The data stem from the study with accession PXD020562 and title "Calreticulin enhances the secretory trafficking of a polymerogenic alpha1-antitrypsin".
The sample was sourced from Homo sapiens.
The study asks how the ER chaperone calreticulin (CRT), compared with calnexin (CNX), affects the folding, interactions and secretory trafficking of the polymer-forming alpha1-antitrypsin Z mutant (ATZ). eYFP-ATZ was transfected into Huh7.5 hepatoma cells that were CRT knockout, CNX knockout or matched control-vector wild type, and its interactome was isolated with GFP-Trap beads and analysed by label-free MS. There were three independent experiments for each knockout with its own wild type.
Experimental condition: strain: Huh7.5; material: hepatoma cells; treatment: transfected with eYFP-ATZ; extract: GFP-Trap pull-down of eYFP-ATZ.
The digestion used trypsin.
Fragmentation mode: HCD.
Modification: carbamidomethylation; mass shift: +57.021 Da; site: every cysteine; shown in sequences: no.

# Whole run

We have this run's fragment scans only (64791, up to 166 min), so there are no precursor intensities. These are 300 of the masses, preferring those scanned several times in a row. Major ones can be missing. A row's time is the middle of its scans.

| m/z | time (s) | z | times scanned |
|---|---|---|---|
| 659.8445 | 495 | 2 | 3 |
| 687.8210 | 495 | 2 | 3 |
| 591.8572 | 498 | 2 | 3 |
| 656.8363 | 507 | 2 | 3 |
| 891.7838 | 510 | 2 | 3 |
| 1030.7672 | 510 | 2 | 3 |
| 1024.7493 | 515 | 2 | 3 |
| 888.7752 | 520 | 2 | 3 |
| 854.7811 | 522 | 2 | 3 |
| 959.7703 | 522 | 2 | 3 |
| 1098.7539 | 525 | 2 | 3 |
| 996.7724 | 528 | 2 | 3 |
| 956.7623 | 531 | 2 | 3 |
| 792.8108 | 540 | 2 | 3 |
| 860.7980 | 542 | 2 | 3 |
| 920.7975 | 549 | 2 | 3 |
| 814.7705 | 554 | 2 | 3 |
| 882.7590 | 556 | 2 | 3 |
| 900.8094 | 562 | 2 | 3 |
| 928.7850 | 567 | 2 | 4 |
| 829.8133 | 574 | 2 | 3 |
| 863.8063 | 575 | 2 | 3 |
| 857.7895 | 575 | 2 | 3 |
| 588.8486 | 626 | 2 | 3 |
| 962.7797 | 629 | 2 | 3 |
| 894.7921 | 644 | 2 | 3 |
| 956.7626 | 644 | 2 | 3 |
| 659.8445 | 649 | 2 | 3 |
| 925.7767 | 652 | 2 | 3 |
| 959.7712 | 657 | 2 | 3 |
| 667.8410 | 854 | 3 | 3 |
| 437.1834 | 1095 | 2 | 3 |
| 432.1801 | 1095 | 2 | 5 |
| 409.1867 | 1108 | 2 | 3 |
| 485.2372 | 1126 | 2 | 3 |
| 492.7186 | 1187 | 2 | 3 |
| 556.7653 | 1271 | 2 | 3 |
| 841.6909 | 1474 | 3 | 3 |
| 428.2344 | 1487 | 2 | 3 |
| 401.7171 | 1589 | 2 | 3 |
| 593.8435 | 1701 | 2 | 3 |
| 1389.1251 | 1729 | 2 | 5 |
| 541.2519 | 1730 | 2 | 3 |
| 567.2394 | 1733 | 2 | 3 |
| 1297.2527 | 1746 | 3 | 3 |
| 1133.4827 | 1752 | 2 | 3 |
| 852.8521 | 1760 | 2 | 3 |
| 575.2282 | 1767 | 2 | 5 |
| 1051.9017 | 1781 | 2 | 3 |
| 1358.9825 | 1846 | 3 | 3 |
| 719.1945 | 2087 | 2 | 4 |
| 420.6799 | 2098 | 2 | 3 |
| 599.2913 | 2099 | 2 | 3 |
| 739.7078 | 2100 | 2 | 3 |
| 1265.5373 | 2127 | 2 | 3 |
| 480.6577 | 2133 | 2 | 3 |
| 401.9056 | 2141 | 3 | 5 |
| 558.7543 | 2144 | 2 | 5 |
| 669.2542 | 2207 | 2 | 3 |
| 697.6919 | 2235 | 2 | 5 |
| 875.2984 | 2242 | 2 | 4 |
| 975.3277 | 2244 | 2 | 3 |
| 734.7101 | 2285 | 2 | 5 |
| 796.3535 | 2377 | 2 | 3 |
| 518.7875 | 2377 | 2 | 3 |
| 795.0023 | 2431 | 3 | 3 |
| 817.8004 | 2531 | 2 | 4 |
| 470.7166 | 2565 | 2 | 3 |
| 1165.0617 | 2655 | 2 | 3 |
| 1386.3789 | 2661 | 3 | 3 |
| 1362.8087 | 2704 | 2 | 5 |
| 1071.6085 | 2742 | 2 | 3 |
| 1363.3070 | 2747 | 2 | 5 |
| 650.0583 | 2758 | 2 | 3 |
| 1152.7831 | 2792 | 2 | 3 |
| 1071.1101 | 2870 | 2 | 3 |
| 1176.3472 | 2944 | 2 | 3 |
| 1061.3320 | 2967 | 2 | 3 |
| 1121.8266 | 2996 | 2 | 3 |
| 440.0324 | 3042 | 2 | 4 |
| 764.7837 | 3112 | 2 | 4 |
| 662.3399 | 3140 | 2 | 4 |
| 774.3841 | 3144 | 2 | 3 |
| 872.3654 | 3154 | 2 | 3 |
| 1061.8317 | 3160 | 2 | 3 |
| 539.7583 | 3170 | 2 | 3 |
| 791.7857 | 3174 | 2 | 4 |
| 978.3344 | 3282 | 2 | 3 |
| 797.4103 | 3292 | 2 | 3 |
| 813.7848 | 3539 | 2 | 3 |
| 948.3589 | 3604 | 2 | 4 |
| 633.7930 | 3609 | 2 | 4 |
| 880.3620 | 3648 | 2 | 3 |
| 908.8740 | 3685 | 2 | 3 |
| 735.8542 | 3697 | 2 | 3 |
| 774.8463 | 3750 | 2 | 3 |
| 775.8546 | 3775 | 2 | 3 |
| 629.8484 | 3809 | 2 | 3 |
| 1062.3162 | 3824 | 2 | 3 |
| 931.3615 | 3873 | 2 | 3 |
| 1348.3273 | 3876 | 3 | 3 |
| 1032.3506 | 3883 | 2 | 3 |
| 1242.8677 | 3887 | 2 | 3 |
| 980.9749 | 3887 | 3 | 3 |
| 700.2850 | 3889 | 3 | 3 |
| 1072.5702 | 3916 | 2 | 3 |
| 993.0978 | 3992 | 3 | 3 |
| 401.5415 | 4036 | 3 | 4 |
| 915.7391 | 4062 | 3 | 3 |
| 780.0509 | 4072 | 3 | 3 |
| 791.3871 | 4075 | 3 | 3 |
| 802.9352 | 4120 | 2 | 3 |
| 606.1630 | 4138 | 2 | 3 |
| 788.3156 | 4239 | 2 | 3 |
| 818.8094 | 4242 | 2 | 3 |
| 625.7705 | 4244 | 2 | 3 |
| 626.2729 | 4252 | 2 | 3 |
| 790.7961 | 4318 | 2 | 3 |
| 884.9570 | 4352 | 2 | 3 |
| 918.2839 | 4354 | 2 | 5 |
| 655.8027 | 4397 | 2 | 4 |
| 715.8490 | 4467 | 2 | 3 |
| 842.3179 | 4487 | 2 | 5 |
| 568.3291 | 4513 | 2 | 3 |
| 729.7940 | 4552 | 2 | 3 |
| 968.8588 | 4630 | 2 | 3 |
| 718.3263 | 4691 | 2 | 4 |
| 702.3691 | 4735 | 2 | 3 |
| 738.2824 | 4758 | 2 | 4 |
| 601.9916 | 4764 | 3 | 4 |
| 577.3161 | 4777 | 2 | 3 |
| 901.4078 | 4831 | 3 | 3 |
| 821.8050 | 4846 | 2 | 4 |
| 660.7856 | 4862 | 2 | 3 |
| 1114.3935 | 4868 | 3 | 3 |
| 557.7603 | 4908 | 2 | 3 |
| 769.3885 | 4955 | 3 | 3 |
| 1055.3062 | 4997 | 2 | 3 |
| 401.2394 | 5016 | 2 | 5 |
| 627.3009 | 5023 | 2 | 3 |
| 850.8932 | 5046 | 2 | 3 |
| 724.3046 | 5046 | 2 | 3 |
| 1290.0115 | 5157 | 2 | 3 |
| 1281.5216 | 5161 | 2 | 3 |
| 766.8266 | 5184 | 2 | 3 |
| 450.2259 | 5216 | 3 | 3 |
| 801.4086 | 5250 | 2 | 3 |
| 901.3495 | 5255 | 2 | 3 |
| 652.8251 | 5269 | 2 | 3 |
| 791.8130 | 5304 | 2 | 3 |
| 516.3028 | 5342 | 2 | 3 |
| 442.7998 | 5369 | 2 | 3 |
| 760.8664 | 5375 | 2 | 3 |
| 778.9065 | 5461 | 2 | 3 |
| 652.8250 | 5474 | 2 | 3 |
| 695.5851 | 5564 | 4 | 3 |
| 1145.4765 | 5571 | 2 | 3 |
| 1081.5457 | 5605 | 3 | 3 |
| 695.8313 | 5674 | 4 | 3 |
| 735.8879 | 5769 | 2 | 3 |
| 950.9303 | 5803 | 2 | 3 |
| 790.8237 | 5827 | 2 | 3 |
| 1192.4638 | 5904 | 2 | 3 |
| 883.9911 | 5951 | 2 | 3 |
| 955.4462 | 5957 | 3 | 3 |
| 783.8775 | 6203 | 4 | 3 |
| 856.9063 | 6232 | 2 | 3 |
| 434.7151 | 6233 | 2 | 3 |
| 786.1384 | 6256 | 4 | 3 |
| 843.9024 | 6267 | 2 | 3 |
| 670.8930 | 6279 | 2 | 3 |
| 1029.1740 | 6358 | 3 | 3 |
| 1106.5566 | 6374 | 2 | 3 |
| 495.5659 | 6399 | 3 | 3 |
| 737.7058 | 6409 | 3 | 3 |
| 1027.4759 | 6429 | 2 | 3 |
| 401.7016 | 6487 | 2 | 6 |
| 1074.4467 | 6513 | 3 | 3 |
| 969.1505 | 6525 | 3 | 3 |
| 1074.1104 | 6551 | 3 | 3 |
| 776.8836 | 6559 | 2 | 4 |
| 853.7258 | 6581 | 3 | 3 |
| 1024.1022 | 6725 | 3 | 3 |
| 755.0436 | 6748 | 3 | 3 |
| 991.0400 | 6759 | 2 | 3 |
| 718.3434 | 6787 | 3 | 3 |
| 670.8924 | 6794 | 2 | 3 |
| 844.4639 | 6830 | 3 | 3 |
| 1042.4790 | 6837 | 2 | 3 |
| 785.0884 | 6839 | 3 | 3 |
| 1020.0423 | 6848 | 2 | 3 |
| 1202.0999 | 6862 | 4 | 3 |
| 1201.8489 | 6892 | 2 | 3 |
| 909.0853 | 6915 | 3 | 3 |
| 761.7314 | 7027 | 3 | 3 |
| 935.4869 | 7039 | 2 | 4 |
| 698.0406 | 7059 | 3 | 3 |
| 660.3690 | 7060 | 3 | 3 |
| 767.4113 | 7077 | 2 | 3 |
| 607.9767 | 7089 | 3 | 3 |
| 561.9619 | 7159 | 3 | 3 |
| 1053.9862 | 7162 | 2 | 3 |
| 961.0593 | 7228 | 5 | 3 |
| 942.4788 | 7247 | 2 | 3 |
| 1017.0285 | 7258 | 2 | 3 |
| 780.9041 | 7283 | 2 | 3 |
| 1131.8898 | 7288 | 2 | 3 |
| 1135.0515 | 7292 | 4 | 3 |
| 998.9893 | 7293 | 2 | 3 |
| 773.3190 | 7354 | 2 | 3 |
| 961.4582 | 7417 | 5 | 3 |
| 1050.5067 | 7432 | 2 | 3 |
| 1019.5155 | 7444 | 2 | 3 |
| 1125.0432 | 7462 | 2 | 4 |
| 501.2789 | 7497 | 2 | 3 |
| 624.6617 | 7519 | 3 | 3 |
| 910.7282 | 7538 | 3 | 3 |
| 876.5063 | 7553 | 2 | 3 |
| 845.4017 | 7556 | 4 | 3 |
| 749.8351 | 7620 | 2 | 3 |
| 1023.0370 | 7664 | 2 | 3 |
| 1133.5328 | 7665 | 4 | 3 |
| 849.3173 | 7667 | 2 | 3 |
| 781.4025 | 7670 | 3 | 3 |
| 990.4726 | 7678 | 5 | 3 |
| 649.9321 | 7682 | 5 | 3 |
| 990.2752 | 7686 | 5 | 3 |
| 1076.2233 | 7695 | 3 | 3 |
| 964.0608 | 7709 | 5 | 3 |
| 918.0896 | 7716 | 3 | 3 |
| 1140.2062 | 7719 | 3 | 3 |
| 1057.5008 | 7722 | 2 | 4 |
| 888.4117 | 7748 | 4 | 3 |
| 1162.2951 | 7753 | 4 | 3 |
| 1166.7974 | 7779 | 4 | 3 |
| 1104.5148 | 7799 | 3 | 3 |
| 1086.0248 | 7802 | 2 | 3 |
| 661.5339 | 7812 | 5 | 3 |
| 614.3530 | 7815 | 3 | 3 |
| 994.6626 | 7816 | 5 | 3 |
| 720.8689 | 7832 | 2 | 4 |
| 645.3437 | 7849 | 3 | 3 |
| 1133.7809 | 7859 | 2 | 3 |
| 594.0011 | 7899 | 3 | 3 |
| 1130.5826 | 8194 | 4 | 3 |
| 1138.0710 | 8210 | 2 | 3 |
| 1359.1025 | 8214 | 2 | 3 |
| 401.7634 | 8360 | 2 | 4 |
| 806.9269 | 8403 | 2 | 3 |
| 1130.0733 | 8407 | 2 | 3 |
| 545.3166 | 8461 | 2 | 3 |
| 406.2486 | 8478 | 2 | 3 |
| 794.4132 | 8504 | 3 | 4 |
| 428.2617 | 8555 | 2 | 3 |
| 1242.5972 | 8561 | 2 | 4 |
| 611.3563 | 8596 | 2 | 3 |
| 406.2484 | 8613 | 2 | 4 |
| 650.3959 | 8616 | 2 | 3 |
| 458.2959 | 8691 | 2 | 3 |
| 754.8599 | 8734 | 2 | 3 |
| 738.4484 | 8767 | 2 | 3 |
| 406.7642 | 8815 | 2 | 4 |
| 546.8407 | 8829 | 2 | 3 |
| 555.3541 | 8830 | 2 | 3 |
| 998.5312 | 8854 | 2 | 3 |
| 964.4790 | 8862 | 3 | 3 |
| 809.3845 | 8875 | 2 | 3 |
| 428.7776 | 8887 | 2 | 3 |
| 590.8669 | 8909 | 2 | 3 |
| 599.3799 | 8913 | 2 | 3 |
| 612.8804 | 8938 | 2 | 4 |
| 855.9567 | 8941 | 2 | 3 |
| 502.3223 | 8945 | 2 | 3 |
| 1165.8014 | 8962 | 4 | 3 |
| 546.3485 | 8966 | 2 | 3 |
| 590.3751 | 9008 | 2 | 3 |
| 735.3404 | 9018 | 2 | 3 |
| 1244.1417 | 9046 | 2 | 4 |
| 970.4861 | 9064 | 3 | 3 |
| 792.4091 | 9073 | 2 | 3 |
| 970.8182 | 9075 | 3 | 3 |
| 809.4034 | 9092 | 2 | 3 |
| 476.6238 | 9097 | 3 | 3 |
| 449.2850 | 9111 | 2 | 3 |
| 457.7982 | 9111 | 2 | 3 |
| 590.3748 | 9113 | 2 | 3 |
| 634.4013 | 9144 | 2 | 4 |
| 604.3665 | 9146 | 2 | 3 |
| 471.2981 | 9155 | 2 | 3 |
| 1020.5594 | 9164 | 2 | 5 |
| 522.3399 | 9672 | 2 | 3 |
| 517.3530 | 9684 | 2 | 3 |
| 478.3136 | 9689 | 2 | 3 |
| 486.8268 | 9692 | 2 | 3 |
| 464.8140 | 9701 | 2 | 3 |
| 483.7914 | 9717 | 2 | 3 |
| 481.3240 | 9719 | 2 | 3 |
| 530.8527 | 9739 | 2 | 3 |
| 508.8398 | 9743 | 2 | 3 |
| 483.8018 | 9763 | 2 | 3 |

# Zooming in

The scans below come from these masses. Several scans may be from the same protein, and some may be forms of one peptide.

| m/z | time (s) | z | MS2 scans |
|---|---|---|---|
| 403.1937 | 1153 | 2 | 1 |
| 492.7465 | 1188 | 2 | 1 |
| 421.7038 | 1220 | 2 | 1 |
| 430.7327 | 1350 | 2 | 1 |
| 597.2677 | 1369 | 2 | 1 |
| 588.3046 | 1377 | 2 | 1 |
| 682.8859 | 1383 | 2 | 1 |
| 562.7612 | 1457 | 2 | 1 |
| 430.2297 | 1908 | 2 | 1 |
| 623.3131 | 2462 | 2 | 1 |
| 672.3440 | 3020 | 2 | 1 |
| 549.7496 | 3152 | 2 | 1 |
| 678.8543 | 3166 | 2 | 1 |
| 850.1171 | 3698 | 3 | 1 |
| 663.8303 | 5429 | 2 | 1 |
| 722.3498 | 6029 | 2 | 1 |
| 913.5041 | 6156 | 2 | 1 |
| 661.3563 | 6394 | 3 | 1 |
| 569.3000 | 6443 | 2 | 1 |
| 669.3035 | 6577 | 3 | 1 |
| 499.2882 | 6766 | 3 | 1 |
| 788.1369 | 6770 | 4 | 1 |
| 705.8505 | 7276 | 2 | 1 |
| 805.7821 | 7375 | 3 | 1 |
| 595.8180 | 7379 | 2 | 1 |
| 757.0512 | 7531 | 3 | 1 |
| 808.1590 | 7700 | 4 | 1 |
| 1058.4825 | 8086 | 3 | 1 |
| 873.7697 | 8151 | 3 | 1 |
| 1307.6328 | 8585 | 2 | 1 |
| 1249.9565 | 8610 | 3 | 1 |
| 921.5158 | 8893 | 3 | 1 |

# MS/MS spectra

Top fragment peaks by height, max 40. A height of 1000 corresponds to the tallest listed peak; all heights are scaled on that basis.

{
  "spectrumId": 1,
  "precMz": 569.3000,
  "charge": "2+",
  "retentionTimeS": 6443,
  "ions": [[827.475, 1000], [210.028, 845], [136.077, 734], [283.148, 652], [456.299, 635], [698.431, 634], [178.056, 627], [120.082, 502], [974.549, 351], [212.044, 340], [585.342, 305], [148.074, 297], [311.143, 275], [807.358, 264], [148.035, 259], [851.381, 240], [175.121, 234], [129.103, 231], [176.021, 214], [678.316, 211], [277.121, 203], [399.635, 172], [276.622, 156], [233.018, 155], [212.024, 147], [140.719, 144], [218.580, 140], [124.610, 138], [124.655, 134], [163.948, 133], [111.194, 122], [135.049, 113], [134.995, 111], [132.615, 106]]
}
Fragment annotation: {"y1": 175.121, "y4": 456.299, "y5": 585.342, "y6": 698.431, "y7": 827.475, "y8": 974.549, "b2": 311.143, "a2": 283.148, "internal FE": 277.121, "imm F": 120.082, "imm Y": 136.077}
Interpretation: YFELEPLAR
Estimated confidence: very strong
Next best: none close

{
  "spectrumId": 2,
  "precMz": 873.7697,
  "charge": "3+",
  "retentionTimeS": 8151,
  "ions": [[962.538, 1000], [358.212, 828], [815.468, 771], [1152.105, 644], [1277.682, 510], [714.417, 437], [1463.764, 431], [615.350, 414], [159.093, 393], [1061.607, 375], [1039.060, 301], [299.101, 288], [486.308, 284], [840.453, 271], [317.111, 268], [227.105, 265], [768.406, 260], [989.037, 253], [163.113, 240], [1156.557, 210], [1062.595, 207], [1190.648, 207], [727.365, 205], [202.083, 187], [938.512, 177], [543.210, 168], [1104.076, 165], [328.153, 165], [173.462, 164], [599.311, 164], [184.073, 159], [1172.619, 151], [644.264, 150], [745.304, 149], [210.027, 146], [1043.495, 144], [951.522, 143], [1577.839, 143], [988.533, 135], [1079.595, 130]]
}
Fragment annotation: {"y4": 358.212, "y5": 486.308, "y6": 615.350, "y7": 714.417, "y8": 815.468, "y9": 962.538, "y10": 1061.607, "y11": 1190.648, "y12": 1277.682, "y13": 1463.764, "y18^2": 988.533, "y19^2": 1039.060, "y21^2": 1152.105, "b3": 202.083, "b4": 317.111, "b6": 543.210, "b8": 745.304, "b12": 1156.557, "b3-H2O": 184.073, "b4-H2O": 299.101, "internal PE": 227.105, "internal PET": 328.153, "internal PETTGI": 599.311, "imm W": 159.093, "y18^2 13C": 989.037}
Interpretation: GGSDPETTGIQIWSEVFTVEKPGGK
Estimated confidence: very strong
Next best: none close

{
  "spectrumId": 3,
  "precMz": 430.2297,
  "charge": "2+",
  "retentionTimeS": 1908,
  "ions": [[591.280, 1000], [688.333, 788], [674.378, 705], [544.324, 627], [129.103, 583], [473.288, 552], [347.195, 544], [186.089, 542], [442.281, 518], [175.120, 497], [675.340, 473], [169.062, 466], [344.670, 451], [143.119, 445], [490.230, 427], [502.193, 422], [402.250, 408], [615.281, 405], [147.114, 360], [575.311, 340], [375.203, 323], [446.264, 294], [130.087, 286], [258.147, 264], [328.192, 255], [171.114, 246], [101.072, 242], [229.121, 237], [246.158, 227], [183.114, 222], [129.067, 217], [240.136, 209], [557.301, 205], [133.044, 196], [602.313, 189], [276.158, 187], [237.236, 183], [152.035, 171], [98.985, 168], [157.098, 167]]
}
Fragment annotation: {"y1": 147.114, "y2": 276.158, "y3": 347.195, "y4": 446.264, "y5": 575.311, "y6": 674.378, "b2": 186.089, "y1-H2O": 129.103, "y1-NH3": 130.087, "y2-H2O": 258.147, "y5-H2O": 557.301, "b2-NH3": 169.062, "internal VEV": 328.192, "imm Q": 101.072}
Interpretation: GQVEVAEK
Estimated confidence: very strong
Next best: none close

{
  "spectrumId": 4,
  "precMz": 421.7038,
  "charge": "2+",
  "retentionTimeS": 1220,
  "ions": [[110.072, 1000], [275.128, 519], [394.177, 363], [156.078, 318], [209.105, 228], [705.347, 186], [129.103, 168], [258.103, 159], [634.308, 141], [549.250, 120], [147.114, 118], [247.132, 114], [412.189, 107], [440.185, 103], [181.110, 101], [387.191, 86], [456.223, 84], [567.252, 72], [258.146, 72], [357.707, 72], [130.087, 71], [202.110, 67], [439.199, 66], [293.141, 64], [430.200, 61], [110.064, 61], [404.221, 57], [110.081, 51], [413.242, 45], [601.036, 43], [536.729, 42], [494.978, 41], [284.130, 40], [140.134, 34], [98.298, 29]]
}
Fragment annotation: {"y1": 147.114, "y3": 404.221, "y5": 634.308, "y6": 705.347, "b2": 209.105, "b4": 439.199, "b5": 567.252, "b5^2": 284.130, "y1-H2O": 129.103, "y1-NH3": 130.087, "y2-H2O": 258.146, "y3-NH3": 387.191, "b5-H2O": 549.250, "b5-H2O^2": 275.128, "a2": 181.110, "internal ATEQ": 430.200, "imm H": 110.072}
Interpretation: HATEQEK
Estimated confidence: very strong
Next best: none close

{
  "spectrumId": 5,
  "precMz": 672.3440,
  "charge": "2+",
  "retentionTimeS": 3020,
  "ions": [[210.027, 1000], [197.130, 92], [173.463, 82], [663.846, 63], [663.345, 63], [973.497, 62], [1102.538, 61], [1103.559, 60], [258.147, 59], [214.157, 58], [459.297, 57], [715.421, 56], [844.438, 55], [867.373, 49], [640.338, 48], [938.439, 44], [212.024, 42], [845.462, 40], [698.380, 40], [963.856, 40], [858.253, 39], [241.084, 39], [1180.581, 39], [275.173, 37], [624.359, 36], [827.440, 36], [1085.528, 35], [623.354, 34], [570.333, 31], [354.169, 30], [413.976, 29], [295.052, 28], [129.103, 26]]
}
Fragment annotation: {"y2": 275.173, "y4": 459.297, "y6": 715.421, "y7": 844.438, "y8": 973.497, "y9": 1102.538, "y1-H2O": 129.103, "y2-NH3": 258.147, "y5-NH3": 570.333, "y6-NH3": 698.380, "y7-NH3": 827.440, "y9-NH3": 1085.528, "b3-NH3": 354.169, "b7-H2O": 867.373, "b8-H2O": 938.439, "a2": 214.157, "parent-H2O^2": 663.345, "parent-H2O^2 13C": 663.846}
Interpretation: QLEEEQQALQK
Estimated confidence: very strong
Next best: none close

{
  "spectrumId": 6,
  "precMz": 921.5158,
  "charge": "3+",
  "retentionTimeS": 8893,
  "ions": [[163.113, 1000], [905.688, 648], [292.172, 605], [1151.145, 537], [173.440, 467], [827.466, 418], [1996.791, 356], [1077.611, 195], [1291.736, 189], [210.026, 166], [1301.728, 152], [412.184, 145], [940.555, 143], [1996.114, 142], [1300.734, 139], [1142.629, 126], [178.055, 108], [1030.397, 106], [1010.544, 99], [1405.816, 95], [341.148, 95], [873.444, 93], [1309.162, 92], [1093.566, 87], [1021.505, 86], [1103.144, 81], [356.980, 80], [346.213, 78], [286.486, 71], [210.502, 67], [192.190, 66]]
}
Fragment annotation: no assignments
Interpretation: unknown

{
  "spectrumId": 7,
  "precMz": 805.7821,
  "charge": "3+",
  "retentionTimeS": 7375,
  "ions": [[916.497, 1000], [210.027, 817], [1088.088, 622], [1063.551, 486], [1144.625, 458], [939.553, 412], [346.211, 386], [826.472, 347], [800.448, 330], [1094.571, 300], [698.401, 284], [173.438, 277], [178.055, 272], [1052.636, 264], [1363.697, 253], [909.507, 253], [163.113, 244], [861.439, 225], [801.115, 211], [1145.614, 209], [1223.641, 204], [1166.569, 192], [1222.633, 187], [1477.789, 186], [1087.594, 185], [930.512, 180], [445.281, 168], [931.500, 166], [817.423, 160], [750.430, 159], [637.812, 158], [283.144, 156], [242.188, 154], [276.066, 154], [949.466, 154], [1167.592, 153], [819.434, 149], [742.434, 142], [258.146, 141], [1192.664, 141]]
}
Fragment annotation: {"y3": 346.211, "y4": 445.281, "y7": 819.434, "y8": 916.497, "y9": 1063.551, "y12": 1363.697, "y19^2": 1087.594, "b2": 242.188, "b6": 698.401, "b7": 826.472, "b8": 939.553, "b9": 1052.636, "b13^2": 750.430, "y2-NH3": 258.146}
Interpretation: KLEEVVQILGDKFPCTLVAQK
Estimated confidence: very strong
Next best: none close

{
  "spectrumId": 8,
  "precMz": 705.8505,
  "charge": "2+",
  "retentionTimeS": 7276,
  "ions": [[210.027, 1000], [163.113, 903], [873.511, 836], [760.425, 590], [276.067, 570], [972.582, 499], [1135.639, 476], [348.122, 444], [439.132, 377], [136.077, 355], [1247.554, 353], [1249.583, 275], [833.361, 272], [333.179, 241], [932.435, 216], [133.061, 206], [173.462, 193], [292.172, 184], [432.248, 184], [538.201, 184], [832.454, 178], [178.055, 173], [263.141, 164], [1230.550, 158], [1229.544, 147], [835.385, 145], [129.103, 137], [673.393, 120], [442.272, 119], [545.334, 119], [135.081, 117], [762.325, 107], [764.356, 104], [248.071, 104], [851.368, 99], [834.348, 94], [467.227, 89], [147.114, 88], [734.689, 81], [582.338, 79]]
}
Fragment annotation: {"y1": 147.114, "y3": 333.179, "y4": 432.248, "y5": 545.334, "y6": 673.393, "y7": 760.425, "y8": 873.511, "y9": 972.582, "y10": 1135.639, "b2": 276.067, "b3": 439.132, "b4": 538.201, "y1-H2O": 129.103, "a2": 248.071, "internal YV": 263.141, "internal LSQL": 442.272, "imm Y": 136.077}
Interpretation: DCYVLSQLVGEK
Estimated confidence: very strong
Next best: none close

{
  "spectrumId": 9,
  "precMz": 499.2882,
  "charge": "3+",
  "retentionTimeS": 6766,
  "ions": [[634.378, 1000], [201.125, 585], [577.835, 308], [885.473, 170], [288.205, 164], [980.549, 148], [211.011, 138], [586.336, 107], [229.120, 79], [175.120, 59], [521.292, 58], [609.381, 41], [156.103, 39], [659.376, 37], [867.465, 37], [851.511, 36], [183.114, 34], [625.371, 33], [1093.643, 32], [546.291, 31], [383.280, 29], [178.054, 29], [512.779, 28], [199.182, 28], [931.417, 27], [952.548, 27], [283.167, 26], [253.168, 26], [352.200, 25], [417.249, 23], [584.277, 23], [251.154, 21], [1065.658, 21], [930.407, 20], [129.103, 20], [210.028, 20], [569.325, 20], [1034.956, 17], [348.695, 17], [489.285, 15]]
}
Fragment annotation: {"y1": 175.120, "y2": 288.205, "y3": 417.249, "y4": 546.291, "y5": 659.376, "y7": 885.473, "y8^2": 521.292, "y9^2": 577.835, "y10^2": 634.378, "b2": 229.120, "y7-H2O": 867.465, "y8-NH3^2": 512.779, "y9-NH3^2": 569.325, "y10-H2O^2": 625.371, "a2": 201.125, "internal LLR": 383.280}
Interpretation: DILLRPELEELR
Estimated confidence: very strong
Next best: none close

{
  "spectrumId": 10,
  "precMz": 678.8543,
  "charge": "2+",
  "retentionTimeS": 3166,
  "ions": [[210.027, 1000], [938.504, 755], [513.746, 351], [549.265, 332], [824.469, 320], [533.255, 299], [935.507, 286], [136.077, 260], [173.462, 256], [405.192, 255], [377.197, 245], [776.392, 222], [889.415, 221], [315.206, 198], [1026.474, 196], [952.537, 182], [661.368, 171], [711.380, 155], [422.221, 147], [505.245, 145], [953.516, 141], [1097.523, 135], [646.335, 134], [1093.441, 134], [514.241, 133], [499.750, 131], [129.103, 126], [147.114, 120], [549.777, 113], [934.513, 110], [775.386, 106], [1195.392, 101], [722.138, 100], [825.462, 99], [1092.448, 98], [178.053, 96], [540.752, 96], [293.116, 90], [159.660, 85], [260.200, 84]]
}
Fragment annotation: {"y1": 147.114, "y2": 260.200, "y6": 711.380, "y7": 824.469, "y8": 952.537, "b4": 405.192, "b5": 533.255, "b6": 646.335, "b7": 775.386, "b8": 889.415, "b9": 1026.474, "b9^2": 513.746, "b10": 1097.523, "b10^2": 549.265, "y1-H2O": 129.103, "y8-H2O": 934.513, "y8-NH3": 935.507, "b10-NH3^2": 540.752, "a4": 377.197}
Interpretation: LN[-17.0265]GHQLENHALK
Estimated confidence: moderate
Next best: none close

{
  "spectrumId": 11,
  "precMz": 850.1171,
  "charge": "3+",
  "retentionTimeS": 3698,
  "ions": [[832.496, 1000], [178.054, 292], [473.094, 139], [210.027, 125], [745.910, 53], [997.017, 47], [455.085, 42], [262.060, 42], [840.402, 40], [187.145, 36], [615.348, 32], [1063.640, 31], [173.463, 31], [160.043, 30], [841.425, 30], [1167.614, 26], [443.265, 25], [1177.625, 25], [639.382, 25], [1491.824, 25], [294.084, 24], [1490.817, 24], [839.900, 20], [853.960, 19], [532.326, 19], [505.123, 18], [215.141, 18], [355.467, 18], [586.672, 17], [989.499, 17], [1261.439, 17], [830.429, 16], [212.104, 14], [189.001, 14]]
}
Fragment annotation: {"y4": 443.265, "y6": 639.382, "y10": 1063.640, "y10^2": 532.326, "y15": 1490.817, "y15^2": 745.910, "y24^2": 1167.614, "b2": 215.141, "a2": 187.145, "y15 13C": 1491.824}
Interpretation: TIATGLGTQSQPSDGAPQAKPVPAQK
Estimated confidence: weak
Next best: none close

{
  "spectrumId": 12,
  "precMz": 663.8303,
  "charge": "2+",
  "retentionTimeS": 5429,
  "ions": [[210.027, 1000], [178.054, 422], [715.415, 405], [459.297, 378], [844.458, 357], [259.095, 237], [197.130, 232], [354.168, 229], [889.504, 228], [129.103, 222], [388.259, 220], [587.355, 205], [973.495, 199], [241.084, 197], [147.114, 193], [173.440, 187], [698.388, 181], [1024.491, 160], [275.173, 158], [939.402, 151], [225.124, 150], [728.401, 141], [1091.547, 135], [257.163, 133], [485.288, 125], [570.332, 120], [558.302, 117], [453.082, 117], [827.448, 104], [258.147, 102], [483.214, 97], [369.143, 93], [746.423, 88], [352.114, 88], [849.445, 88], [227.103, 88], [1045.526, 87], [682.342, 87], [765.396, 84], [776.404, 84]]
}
Relative to scan 5, the neutral mass is about 17.03 Da lighter. Recurring here: that scan's y2, y4, y6, y7 and y8.
Fragment annotation: {"y1": 147.114, "y2": 275.173, "y3": 388.259, "y4": 459.297, "y5": 587.355, "y6": 715.415, "y7": 844.458, "y8": 973.495, "b2": 225.124, "b3": 354.168, "b4": 483.214, "b8": 939.402, "y1-H2O": 129.103, "y2-H2O": 257.163, "y2-NH3": 258.147, "y5-NH3": 570.332, "y6-NH3": 698.388, "a2": 197.130, "internal EE-H2O": 241.084, "internal EE": 259.095}
Interpretation: [-17.0265]-QLEEEQQALQK
Estimated confidence: very strong
Next best: none close

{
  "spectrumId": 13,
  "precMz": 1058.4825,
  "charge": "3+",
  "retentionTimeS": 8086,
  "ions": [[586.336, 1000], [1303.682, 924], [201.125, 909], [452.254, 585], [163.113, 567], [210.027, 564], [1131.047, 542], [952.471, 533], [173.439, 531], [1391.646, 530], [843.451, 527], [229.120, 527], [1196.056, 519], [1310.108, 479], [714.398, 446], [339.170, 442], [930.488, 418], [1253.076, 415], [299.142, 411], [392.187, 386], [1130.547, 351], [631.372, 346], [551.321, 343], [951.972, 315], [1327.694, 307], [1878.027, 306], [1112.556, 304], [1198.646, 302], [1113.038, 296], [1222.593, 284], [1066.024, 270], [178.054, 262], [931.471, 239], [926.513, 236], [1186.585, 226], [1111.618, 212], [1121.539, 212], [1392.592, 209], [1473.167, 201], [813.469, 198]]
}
Fragment annotation: no assignments
Interpretation: unidentified

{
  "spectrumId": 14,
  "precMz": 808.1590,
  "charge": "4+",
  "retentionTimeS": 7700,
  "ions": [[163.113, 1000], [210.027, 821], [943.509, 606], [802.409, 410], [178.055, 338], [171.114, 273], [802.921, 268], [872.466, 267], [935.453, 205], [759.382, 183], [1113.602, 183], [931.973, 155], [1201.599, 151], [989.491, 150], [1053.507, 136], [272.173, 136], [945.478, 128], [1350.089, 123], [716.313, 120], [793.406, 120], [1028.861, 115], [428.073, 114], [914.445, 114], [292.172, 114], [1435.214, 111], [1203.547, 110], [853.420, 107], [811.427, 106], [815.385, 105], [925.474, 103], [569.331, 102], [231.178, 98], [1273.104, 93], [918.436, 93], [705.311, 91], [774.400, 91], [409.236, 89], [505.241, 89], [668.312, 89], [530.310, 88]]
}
Fragment annotation: no assignments
Interpretation: none found

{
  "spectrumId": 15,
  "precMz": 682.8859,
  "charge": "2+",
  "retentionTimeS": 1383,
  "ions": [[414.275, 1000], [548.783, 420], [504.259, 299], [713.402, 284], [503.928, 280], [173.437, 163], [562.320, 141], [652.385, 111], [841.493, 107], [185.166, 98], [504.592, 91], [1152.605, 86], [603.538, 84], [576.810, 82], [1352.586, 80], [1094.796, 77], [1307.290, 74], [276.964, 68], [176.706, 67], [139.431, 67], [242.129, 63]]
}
Fragment annotation: {"y6": 713.402, "y7": 841.493, "y10": 1152.605, "y10^2": 576.810, "b6": 652.385, "a2": 185.166}
Interpretation: LVSSHKPVQNQK
Estimated confidence: strong
Next best: none close

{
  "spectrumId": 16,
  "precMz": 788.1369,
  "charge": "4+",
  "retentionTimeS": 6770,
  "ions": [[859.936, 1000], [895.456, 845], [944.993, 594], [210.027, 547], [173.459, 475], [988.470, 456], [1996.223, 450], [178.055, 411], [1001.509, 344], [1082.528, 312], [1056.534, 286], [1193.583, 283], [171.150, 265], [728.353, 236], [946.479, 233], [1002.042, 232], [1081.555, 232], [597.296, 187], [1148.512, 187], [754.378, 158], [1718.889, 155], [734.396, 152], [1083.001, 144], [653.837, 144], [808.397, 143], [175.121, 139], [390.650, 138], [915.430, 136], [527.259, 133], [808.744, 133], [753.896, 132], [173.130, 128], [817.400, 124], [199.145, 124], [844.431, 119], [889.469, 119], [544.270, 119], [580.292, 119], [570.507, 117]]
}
Fragment annotation: {"y1": 175.121, "y8": 1056.534, "y9": 1193.583, "y9^2": 597.296, "y10^2": 653.837, "y12^2": 753.896, "y14": 1718.889, "y14^2": 859.936, "y15^2": 895.456, "y16^2": 944.993, "y18^2": 1081.555, "b2": 199.145, "b5": 544.270, "b7": 728.353, "b9": 988.470, "b10": 1148.512, "a2": 171.150}
Interpretation: VVETDPSPYCIVAPDTVIHCEGEPIK[+68.0262]R
Estimated confidence: moderate
Next best: none close

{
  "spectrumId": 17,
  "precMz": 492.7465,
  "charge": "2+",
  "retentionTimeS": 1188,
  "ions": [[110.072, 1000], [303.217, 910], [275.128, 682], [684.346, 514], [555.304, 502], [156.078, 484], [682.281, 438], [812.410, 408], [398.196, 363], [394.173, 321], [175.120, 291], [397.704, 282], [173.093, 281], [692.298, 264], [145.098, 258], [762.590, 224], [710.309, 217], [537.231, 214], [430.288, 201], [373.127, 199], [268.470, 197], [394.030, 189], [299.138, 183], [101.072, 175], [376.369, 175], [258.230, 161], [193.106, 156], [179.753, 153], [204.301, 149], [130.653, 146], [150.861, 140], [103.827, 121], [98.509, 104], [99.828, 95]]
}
Fragment annotation: {"y1": 175.120, "y2": 303.217, "y4": 555.304, "y5": 684.346, "y6": 812.410, "b2": 173.093, "b6": 682.281, "y6-H2O^2": 397.704, "y6-NH3^2": 398.196, "b5-H2O^2": 275.128, "a2": 145.098, "imm Q": 101.072, "imm H": 110.072}
Interpretation: TAQEHDKR
Estimated confidence: very strong
Next best: none close

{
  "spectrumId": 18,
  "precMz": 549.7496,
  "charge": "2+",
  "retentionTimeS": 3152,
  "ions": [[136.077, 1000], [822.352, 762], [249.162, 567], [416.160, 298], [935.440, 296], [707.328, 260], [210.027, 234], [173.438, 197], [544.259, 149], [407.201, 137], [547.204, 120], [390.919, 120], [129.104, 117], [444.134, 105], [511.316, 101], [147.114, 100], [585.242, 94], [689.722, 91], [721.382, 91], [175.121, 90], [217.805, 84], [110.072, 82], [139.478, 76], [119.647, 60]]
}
Fragment annotation: {"y1": 147.114, "y3": 407.201, "y4": 544.259, "y5": 707.328, "y6": 822.352, "y7": 935.440, "y1-H2O": 129.104, "a2": 249.162, "internal DYH": 416.160, "internal DYHM": 547.204, "imm H": 110.072, "imm Y": 136.077}
Interpretation: YLDYHMEK
Estimated confidence: very strong
Next best: none close

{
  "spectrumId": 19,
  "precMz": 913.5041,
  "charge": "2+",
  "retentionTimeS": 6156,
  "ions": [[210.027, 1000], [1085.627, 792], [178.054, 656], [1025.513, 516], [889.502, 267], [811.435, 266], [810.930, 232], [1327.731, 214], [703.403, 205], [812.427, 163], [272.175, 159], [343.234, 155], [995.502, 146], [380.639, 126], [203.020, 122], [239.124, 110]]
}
Fragment annotation: {"y3": 343.234, "y7": 703.403, "y9": 889.502, "y11": 1085.627, "y13": 1327.731}
Interpretation: SALNLNQPVSVSSVSPVK
Estimated confidence: strong
Next best: none close

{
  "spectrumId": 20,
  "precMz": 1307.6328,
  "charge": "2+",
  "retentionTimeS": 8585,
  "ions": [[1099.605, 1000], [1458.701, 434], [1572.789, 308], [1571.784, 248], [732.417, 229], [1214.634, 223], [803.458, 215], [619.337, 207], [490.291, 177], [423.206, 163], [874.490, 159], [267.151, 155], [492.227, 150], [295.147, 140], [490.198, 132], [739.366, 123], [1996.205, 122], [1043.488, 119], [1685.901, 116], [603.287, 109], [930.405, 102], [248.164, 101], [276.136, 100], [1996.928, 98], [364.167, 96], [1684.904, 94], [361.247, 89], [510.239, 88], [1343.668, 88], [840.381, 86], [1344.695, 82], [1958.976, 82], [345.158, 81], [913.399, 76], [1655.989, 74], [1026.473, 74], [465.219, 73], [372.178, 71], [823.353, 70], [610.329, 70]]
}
Fragment annotation: {"y2": 248.164, "y3": 361.247, "y4": 490.291, "y5": 619.337, "y6": 732.417, "y7": 803.458, "y8": 874.490, "y10": 1099.605, "y11": 1214.634, "y12": 1343.668, "y13": 1458.701, "y14": 1571.784, "b2": 295.147, "b3": 423.206, "b4": 510.239, "b8": 930.405, "b9": 1043.488, "b4-H2O": 492.227, "b9-NH3": 1026.473, "a2": 267.151, "internal FQ": 276.136, "internal LEE": 372.178, "y14 13C": 1572.789}
Interpretation: FFQSFSDALIDEDPQAALEELTK
Estimated confidence: very strong
Next best: none close

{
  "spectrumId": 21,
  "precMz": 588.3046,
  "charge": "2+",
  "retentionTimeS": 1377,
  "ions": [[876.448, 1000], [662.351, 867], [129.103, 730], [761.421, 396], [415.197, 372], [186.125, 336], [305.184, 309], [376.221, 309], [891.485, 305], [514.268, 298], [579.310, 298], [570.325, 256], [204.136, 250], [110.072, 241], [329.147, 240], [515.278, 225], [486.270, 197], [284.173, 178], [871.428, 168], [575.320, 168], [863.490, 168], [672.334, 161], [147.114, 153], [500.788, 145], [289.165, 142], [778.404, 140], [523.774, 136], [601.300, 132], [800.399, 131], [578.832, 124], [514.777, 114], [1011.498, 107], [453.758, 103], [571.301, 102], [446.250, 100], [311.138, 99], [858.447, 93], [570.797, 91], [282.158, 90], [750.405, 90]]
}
Fragment annotation: {"y1": 147.114, "y2": 204.136, "y3": 305.184, "y4": 376.221, "y6": 575.320, "y7": 662.351, "y8": 761.421, "y9": 876.448, "b5": 415.197, "b6": 514.268, "b7": 601.300, "b8": 672.334, "b9": 800.399, "b10": 871.428, "y1-H2O": 129.103, "y2-H2O": 186.125, "y5-H2O": 486.270, "y9-H2O": 858.447, "b4-H2O": 282.158, "b12-H2O": 1011.498, "parent-H2O^2": 579.310}
Interpretation: GGGKDVSAQATGK
Estimated confidence: very strong
Next best: none close

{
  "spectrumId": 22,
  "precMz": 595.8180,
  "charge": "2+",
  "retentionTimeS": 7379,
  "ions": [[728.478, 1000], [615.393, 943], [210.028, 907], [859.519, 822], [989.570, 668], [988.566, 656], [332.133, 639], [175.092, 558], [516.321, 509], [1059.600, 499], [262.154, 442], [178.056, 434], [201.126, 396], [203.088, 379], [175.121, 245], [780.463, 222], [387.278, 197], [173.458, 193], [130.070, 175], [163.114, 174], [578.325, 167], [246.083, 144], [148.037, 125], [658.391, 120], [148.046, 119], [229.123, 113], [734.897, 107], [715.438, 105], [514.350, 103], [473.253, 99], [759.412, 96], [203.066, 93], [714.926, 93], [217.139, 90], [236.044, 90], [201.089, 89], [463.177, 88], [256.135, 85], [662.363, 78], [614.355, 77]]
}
Fragment annotation: {"y1": 175.121, "y3": 387.278, "y4": 516.321, "y5": 615.393, "y6": 728.478, "y7": 859.519, "y8": 988.566, "y9": 1059.600, "b2": 203.088, "b3": 332.133, "b4": 463.177, "a2": 175.092, "internal AE": 201.089, "internal VE-CO": 201.126, "internal VE": 229.123, "internal EMLV": 473.253, "y8 13C": 989.570}
Interpretation: MAEMLVELVR
Estimated confidence: very strong
Next best: none close

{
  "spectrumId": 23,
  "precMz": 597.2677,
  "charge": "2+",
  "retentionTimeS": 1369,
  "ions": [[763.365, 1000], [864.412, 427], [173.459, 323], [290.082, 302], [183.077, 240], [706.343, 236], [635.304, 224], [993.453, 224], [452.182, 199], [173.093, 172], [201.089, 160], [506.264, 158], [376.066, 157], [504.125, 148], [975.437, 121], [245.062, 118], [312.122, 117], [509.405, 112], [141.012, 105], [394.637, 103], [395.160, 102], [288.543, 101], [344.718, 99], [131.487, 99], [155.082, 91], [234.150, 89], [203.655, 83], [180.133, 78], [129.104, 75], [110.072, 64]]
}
Fragment annotation: {"y2": 234.150, "y5": 506.264, "y6": 635.304, "y7": 706.343, "y8": 763.365, "y9": 864.412, "y10": 993.453, "b2": 201.089, "y1-H2O": 129.104, "y10-H2O": 975.437, "b2-H2O": 183.077, "b3-H2O": 312.122, "a2": 173.093}
Interpretation: EAETGAENASSK
Estimated confidence: very strong
Next best: none close

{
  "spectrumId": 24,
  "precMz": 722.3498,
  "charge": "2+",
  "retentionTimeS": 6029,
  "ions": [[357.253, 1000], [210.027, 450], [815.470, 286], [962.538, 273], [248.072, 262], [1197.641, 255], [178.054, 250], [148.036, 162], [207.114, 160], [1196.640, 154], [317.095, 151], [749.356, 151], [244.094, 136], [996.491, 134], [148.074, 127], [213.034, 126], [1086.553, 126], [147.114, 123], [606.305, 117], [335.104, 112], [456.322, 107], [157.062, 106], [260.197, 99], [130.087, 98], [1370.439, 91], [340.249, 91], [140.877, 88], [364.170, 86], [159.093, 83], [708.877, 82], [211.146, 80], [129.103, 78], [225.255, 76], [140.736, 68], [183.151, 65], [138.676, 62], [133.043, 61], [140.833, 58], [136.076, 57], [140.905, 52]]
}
Fragment annotation: {"y1": 147.114, "y2": 260.197, "y3": 357.253, "y4": 456.322, "y8": 815.470, "y9": 962.538, "y11": 1196.640, "b2": 248.072, "b3": 335.104, "y1-H2O": 129.103, "y1-NH3": 130.087, "b3-H2O": 317.095, "internal PL-CO": 183.151, "internal PL": 211.146, "imm C(cam)": 133.043}
Interpretation: SCSFFSSNAVPLK
Estimated confidence: very strong
Next best: none close

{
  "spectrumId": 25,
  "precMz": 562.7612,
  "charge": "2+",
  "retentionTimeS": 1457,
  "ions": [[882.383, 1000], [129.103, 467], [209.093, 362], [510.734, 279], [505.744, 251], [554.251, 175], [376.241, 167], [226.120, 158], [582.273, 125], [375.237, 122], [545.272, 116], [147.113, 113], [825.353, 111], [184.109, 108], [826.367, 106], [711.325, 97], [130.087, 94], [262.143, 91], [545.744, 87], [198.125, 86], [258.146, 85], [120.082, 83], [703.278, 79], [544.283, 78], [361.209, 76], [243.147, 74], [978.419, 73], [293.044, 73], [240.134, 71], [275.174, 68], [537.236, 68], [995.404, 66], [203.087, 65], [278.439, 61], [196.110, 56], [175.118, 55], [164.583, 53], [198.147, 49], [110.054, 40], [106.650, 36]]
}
Fragment annotation: {"y1": 147.113, "y2": 275.174, "y4": 582.273, "y5": 711.325, "y6": 825.353, "y7": 882.383, "y8^2": 505.744, "b2": 243.147, "b6": 703.278, "b8": 978.419, "y1-H2O": 129.103, "y1-NH3": 130.087, "y2-NH3": 258.146, "b2-NH3": 226.120, "parent-NH3^2": 554.251, "imm F": 120.082}
Interpretation: NKGNECFQK
Estimated confidence: very strong
Next best: none close

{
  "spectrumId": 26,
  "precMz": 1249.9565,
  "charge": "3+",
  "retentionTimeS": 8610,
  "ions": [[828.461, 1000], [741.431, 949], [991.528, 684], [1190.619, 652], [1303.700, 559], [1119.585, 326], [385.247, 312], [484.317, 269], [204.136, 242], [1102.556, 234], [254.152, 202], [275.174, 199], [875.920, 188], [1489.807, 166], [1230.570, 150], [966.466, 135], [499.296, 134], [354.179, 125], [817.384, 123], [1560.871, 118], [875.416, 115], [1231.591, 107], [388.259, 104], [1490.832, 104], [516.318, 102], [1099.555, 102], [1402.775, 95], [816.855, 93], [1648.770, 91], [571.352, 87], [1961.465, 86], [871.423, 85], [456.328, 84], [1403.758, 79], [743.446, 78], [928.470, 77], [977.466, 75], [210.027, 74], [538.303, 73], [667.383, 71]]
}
Fragment annotation: {"y2": 204.136, "y3": 275.174, "y4": 388.259, "y5": 516.318, "y7": 741.431, "y8": 828.461, "y9": 991.528, "y10": 1119.585, "y11": 1190.619, "y12": 1303.700, "y13": 1402.775, "y14": 1489.807, "b4": 385.247, "b5": 484.317, "b6": 571.352, "b9": 928.470, "b11": 1099.555, "b12": 1230.570, "y5-NH3": 499.296, "y10-NH3": 1102.556, "b3-H2O": 254.152, "b7-H2O": 667.383, "internal PQQ": 354.179, "internal PQQLA": 538.303}
Interpretation: ASLLVSNQN[+0.9840]GNMYTSSVYGSLASVLAQYSPQQLAGK
Estimated confidence: strong
Next best: none close

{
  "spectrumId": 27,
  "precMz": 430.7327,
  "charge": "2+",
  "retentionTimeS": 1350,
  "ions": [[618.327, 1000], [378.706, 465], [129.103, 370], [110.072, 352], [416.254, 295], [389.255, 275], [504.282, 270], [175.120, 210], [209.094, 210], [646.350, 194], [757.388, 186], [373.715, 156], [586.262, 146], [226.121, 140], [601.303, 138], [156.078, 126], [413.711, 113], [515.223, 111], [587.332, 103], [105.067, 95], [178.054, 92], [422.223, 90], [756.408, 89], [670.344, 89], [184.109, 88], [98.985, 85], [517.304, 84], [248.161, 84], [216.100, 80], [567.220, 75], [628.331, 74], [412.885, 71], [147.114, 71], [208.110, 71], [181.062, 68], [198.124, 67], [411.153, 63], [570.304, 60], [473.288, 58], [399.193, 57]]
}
Fragment annotation: {"y1": 175.120, "y3": 389.255, "y4": 504.282, "y5": 618.327, "y6^2": 373.715, "y5-NH3": 601.303, "b2-NH3": 226.121, "parent-NH3^2": 422.223}
Interpretation: NKNDLTR
Estimated confidence: very strong
Next best: none close

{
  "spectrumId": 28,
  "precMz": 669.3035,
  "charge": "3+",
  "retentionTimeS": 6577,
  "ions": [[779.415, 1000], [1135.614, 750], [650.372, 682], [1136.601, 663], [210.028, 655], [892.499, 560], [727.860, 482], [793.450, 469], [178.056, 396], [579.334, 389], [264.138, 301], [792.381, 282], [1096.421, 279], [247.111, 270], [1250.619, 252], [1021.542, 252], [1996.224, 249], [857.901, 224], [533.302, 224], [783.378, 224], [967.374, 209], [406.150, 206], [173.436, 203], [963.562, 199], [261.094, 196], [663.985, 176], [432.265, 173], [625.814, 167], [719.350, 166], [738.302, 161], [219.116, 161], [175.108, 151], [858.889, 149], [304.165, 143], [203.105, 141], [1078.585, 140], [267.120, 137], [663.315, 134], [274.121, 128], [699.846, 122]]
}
Fragment annotation: {"y2": 304.165, "y3": 432.265, "y4": 579.334, "y5": 650.372, "y6": 779.415, "y7": 892.499, "y8": 1021.542, "y10": 1250.619, "y10^2": 625.814, "y12^2": 727.860, "y13^2": 792.381, "y14^2": 857.901, "y12-NH3^2": 719.350, "y13-H2O^2": 783.378, "b2-H2O": 274.121, "b3-NH3": 406.150, "b6-H2O": 738.302, "b8-H2O": 967.374, "b9-H2O": 1096.421, "a2": 264.138, "parent-H2O^3": 663.315, "internal AF": 219.116, "internal ME": 261.094}
Interpretation: QYMEGFNDELEAFKER
Estimated confidence: very strong
Next best: none close

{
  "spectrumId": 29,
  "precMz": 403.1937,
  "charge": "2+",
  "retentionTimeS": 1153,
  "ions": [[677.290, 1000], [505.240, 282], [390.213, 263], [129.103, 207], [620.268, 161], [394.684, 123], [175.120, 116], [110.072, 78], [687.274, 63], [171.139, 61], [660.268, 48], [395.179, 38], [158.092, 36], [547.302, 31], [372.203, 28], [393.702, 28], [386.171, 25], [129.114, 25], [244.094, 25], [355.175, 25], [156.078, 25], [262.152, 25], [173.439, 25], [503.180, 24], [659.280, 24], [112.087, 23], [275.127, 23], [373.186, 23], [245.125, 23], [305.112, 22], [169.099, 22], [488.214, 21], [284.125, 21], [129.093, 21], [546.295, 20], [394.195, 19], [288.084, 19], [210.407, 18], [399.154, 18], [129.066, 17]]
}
Fragment annotation: {"y1": 175.120, "y2": 262.152, "y3": 390.213, "y4": 505.240, "y5": 620.268, "y6": 677.290, "y1-NH3": 158.092, "y2-NH3": 245.125, "y3-H2O": 372.203, "y3-NH3": 373.186, "y4-NH3": 488.214, "y6-H2O": 659.280, "y6-NH3": 660.268, "b2-NH3": 169.099, "b3-NH3": 284.125, "b4-NH3": 399.154, "parent-H2O^2": 394.195, "parent-NH3^2": 394.684, "internal DQ": 244.094, "internal GDD": 288.084, "imm R-NH3": 112.087, "imm R": 129.114}
Interpretation: KGDDQSR
Estimated confidence: very strong
Next best: none close

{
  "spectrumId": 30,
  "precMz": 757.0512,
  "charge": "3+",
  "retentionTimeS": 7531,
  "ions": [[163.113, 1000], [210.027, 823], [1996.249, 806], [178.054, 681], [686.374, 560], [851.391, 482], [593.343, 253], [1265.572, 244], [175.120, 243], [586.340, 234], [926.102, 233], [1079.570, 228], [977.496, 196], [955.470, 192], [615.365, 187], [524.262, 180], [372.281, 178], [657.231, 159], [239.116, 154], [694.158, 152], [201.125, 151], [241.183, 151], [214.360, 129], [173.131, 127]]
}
Fragment annotation: no assignments
Interpretation: none found

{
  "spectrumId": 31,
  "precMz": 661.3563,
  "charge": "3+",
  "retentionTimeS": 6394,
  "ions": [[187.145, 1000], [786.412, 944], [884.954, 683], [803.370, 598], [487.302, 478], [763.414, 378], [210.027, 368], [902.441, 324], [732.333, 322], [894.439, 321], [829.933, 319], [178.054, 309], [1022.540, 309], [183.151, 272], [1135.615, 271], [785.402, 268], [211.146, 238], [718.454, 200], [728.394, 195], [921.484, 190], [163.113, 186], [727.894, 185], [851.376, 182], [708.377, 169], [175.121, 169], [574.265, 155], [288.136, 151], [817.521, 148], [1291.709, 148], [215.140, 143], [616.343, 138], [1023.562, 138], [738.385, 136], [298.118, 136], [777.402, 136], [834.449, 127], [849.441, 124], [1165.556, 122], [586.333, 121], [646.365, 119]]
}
Fragment annotation: {"y4": 487.302, "y5": 616.343, "y6": 763.414, "y7": 834.449, "y8": 921.484, "y10": 1165.556, "y14^2": 786.412, "y15^2": 829.933, "b2": 211.146, "b7": 718.454, "b8": 817.521, "y14-H2O^2": 777.402, "a2": 183.151}
Interpretation: LPLSPPLVEDSAFEPSRK
Estimated confidence: very strong
Next best: none close

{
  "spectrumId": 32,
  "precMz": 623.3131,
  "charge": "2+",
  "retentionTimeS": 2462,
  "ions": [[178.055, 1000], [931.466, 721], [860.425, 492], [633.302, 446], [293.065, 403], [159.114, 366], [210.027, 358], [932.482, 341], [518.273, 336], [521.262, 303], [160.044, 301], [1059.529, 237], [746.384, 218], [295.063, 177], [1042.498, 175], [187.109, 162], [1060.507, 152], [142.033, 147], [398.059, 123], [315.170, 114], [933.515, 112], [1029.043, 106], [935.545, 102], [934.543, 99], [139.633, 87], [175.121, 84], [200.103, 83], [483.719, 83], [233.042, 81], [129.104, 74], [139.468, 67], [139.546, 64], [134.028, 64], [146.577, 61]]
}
Fragment annotation: {"y1": 175.121, "y4": 518.273, "y5": 633.302, "y6": 746.384, "y7": 860.425, "y8": 931.466, "y9": 1059.529, "b2": 187.109, "b3": 315.170, "y9-NH3": 1042.498, "y9-H2O^2": 521.262, "a2": 159.114, "internal QA": 200.103}
Interpretation: SVQANLDQSQR
Estimated confidence: very strong
Next best: none close

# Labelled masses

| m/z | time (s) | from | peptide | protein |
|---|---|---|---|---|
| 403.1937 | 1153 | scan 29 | KGDDQSR | CCT3 |
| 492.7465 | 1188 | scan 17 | TAQEHDKR | VTA1 |
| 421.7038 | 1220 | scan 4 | HATEQEK | STT3B |
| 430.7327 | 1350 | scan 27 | NKNDLTR | CASP3 |
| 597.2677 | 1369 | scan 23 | EAETGAENASSK | GAK |
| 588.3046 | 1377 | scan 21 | GGGKDVSAQATGK | AARS1 |
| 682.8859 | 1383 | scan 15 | LVSSHKPVQNQK | AURKA |
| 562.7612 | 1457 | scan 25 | NKGNECFQK | STIP1 |
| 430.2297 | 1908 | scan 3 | GQVEVAEK | AS3MT |
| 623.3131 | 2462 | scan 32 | SVQANLDQSQR | INF2 |
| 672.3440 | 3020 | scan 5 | QLEEEQQALQK | TPM2 |
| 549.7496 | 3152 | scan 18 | YLDYHMEK | AS3MT |
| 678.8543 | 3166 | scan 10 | LN[-17.0265]GHQLENHALK (uncertain) | IGF2BP1, if the peptide is right |
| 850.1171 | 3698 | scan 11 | TIATGLGTQSQPSDGAPQAKPVPAQK (uncertain) | GAS2L3, if the peptide is right |
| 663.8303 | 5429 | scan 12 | [-17.0265]-QLEEEQQALQK | TPM2 |
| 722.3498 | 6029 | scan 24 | SCSFFSSNAVPLK | PIK3C2A |
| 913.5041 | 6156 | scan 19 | SALNLNQPVSVSSVSPVK | GAS2L3 |
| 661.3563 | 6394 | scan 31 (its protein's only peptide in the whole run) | LPLSPPLVEDSAFEPSRK | MOCS2 (rests on one peptide) |
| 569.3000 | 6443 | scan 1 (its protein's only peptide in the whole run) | YFELEPLAR | ARL15 (rests on one peptide) |
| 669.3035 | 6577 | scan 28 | QYMEGFNDELEAFKER | CDC37 |
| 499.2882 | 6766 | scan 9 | DILLRPELEELR | CYB5R3 |
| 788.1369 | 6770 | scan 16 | VVETDPSPYCIVAPDTVIHCEGEPIK[+68.0262]R (uncertain) | VCP, if the peptide is right |
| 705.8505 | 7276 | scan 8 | DCYVLSQLVGEK | AS3MT |
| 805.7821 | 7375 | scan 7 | KLEEVVQILGDKFPCTLVAQK | ITPA |
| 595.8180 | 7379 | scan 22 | MAEMLVELVR | MRFAP1 |
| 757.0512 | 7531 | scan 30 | no label | - |
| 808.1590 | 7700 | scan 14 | no label | - |
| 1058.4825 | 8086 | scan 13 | no label | - |
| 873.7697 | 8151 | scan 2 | GGSDPETTGIQIWSEVFTVEKPGGK | ATL3 |
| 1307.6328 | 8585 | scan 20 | FFQSFSDALIDEDPQAALEELTK | SUGT1 |
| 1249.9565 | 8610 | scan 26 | ASLLVSNQN[+0.9840]GNMYTSSVYGSLASVLAQYSPQQLAGK | HMGCS1 |
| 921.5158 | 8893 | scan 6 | no label | - |

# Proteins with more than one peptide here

- Scans 3, 8 and 18: 3 peptides of Arsenite methyltransferase (AS3MT, Q9HBK9). These scans cover residues 84-95 and 106-121 of its 375 residues.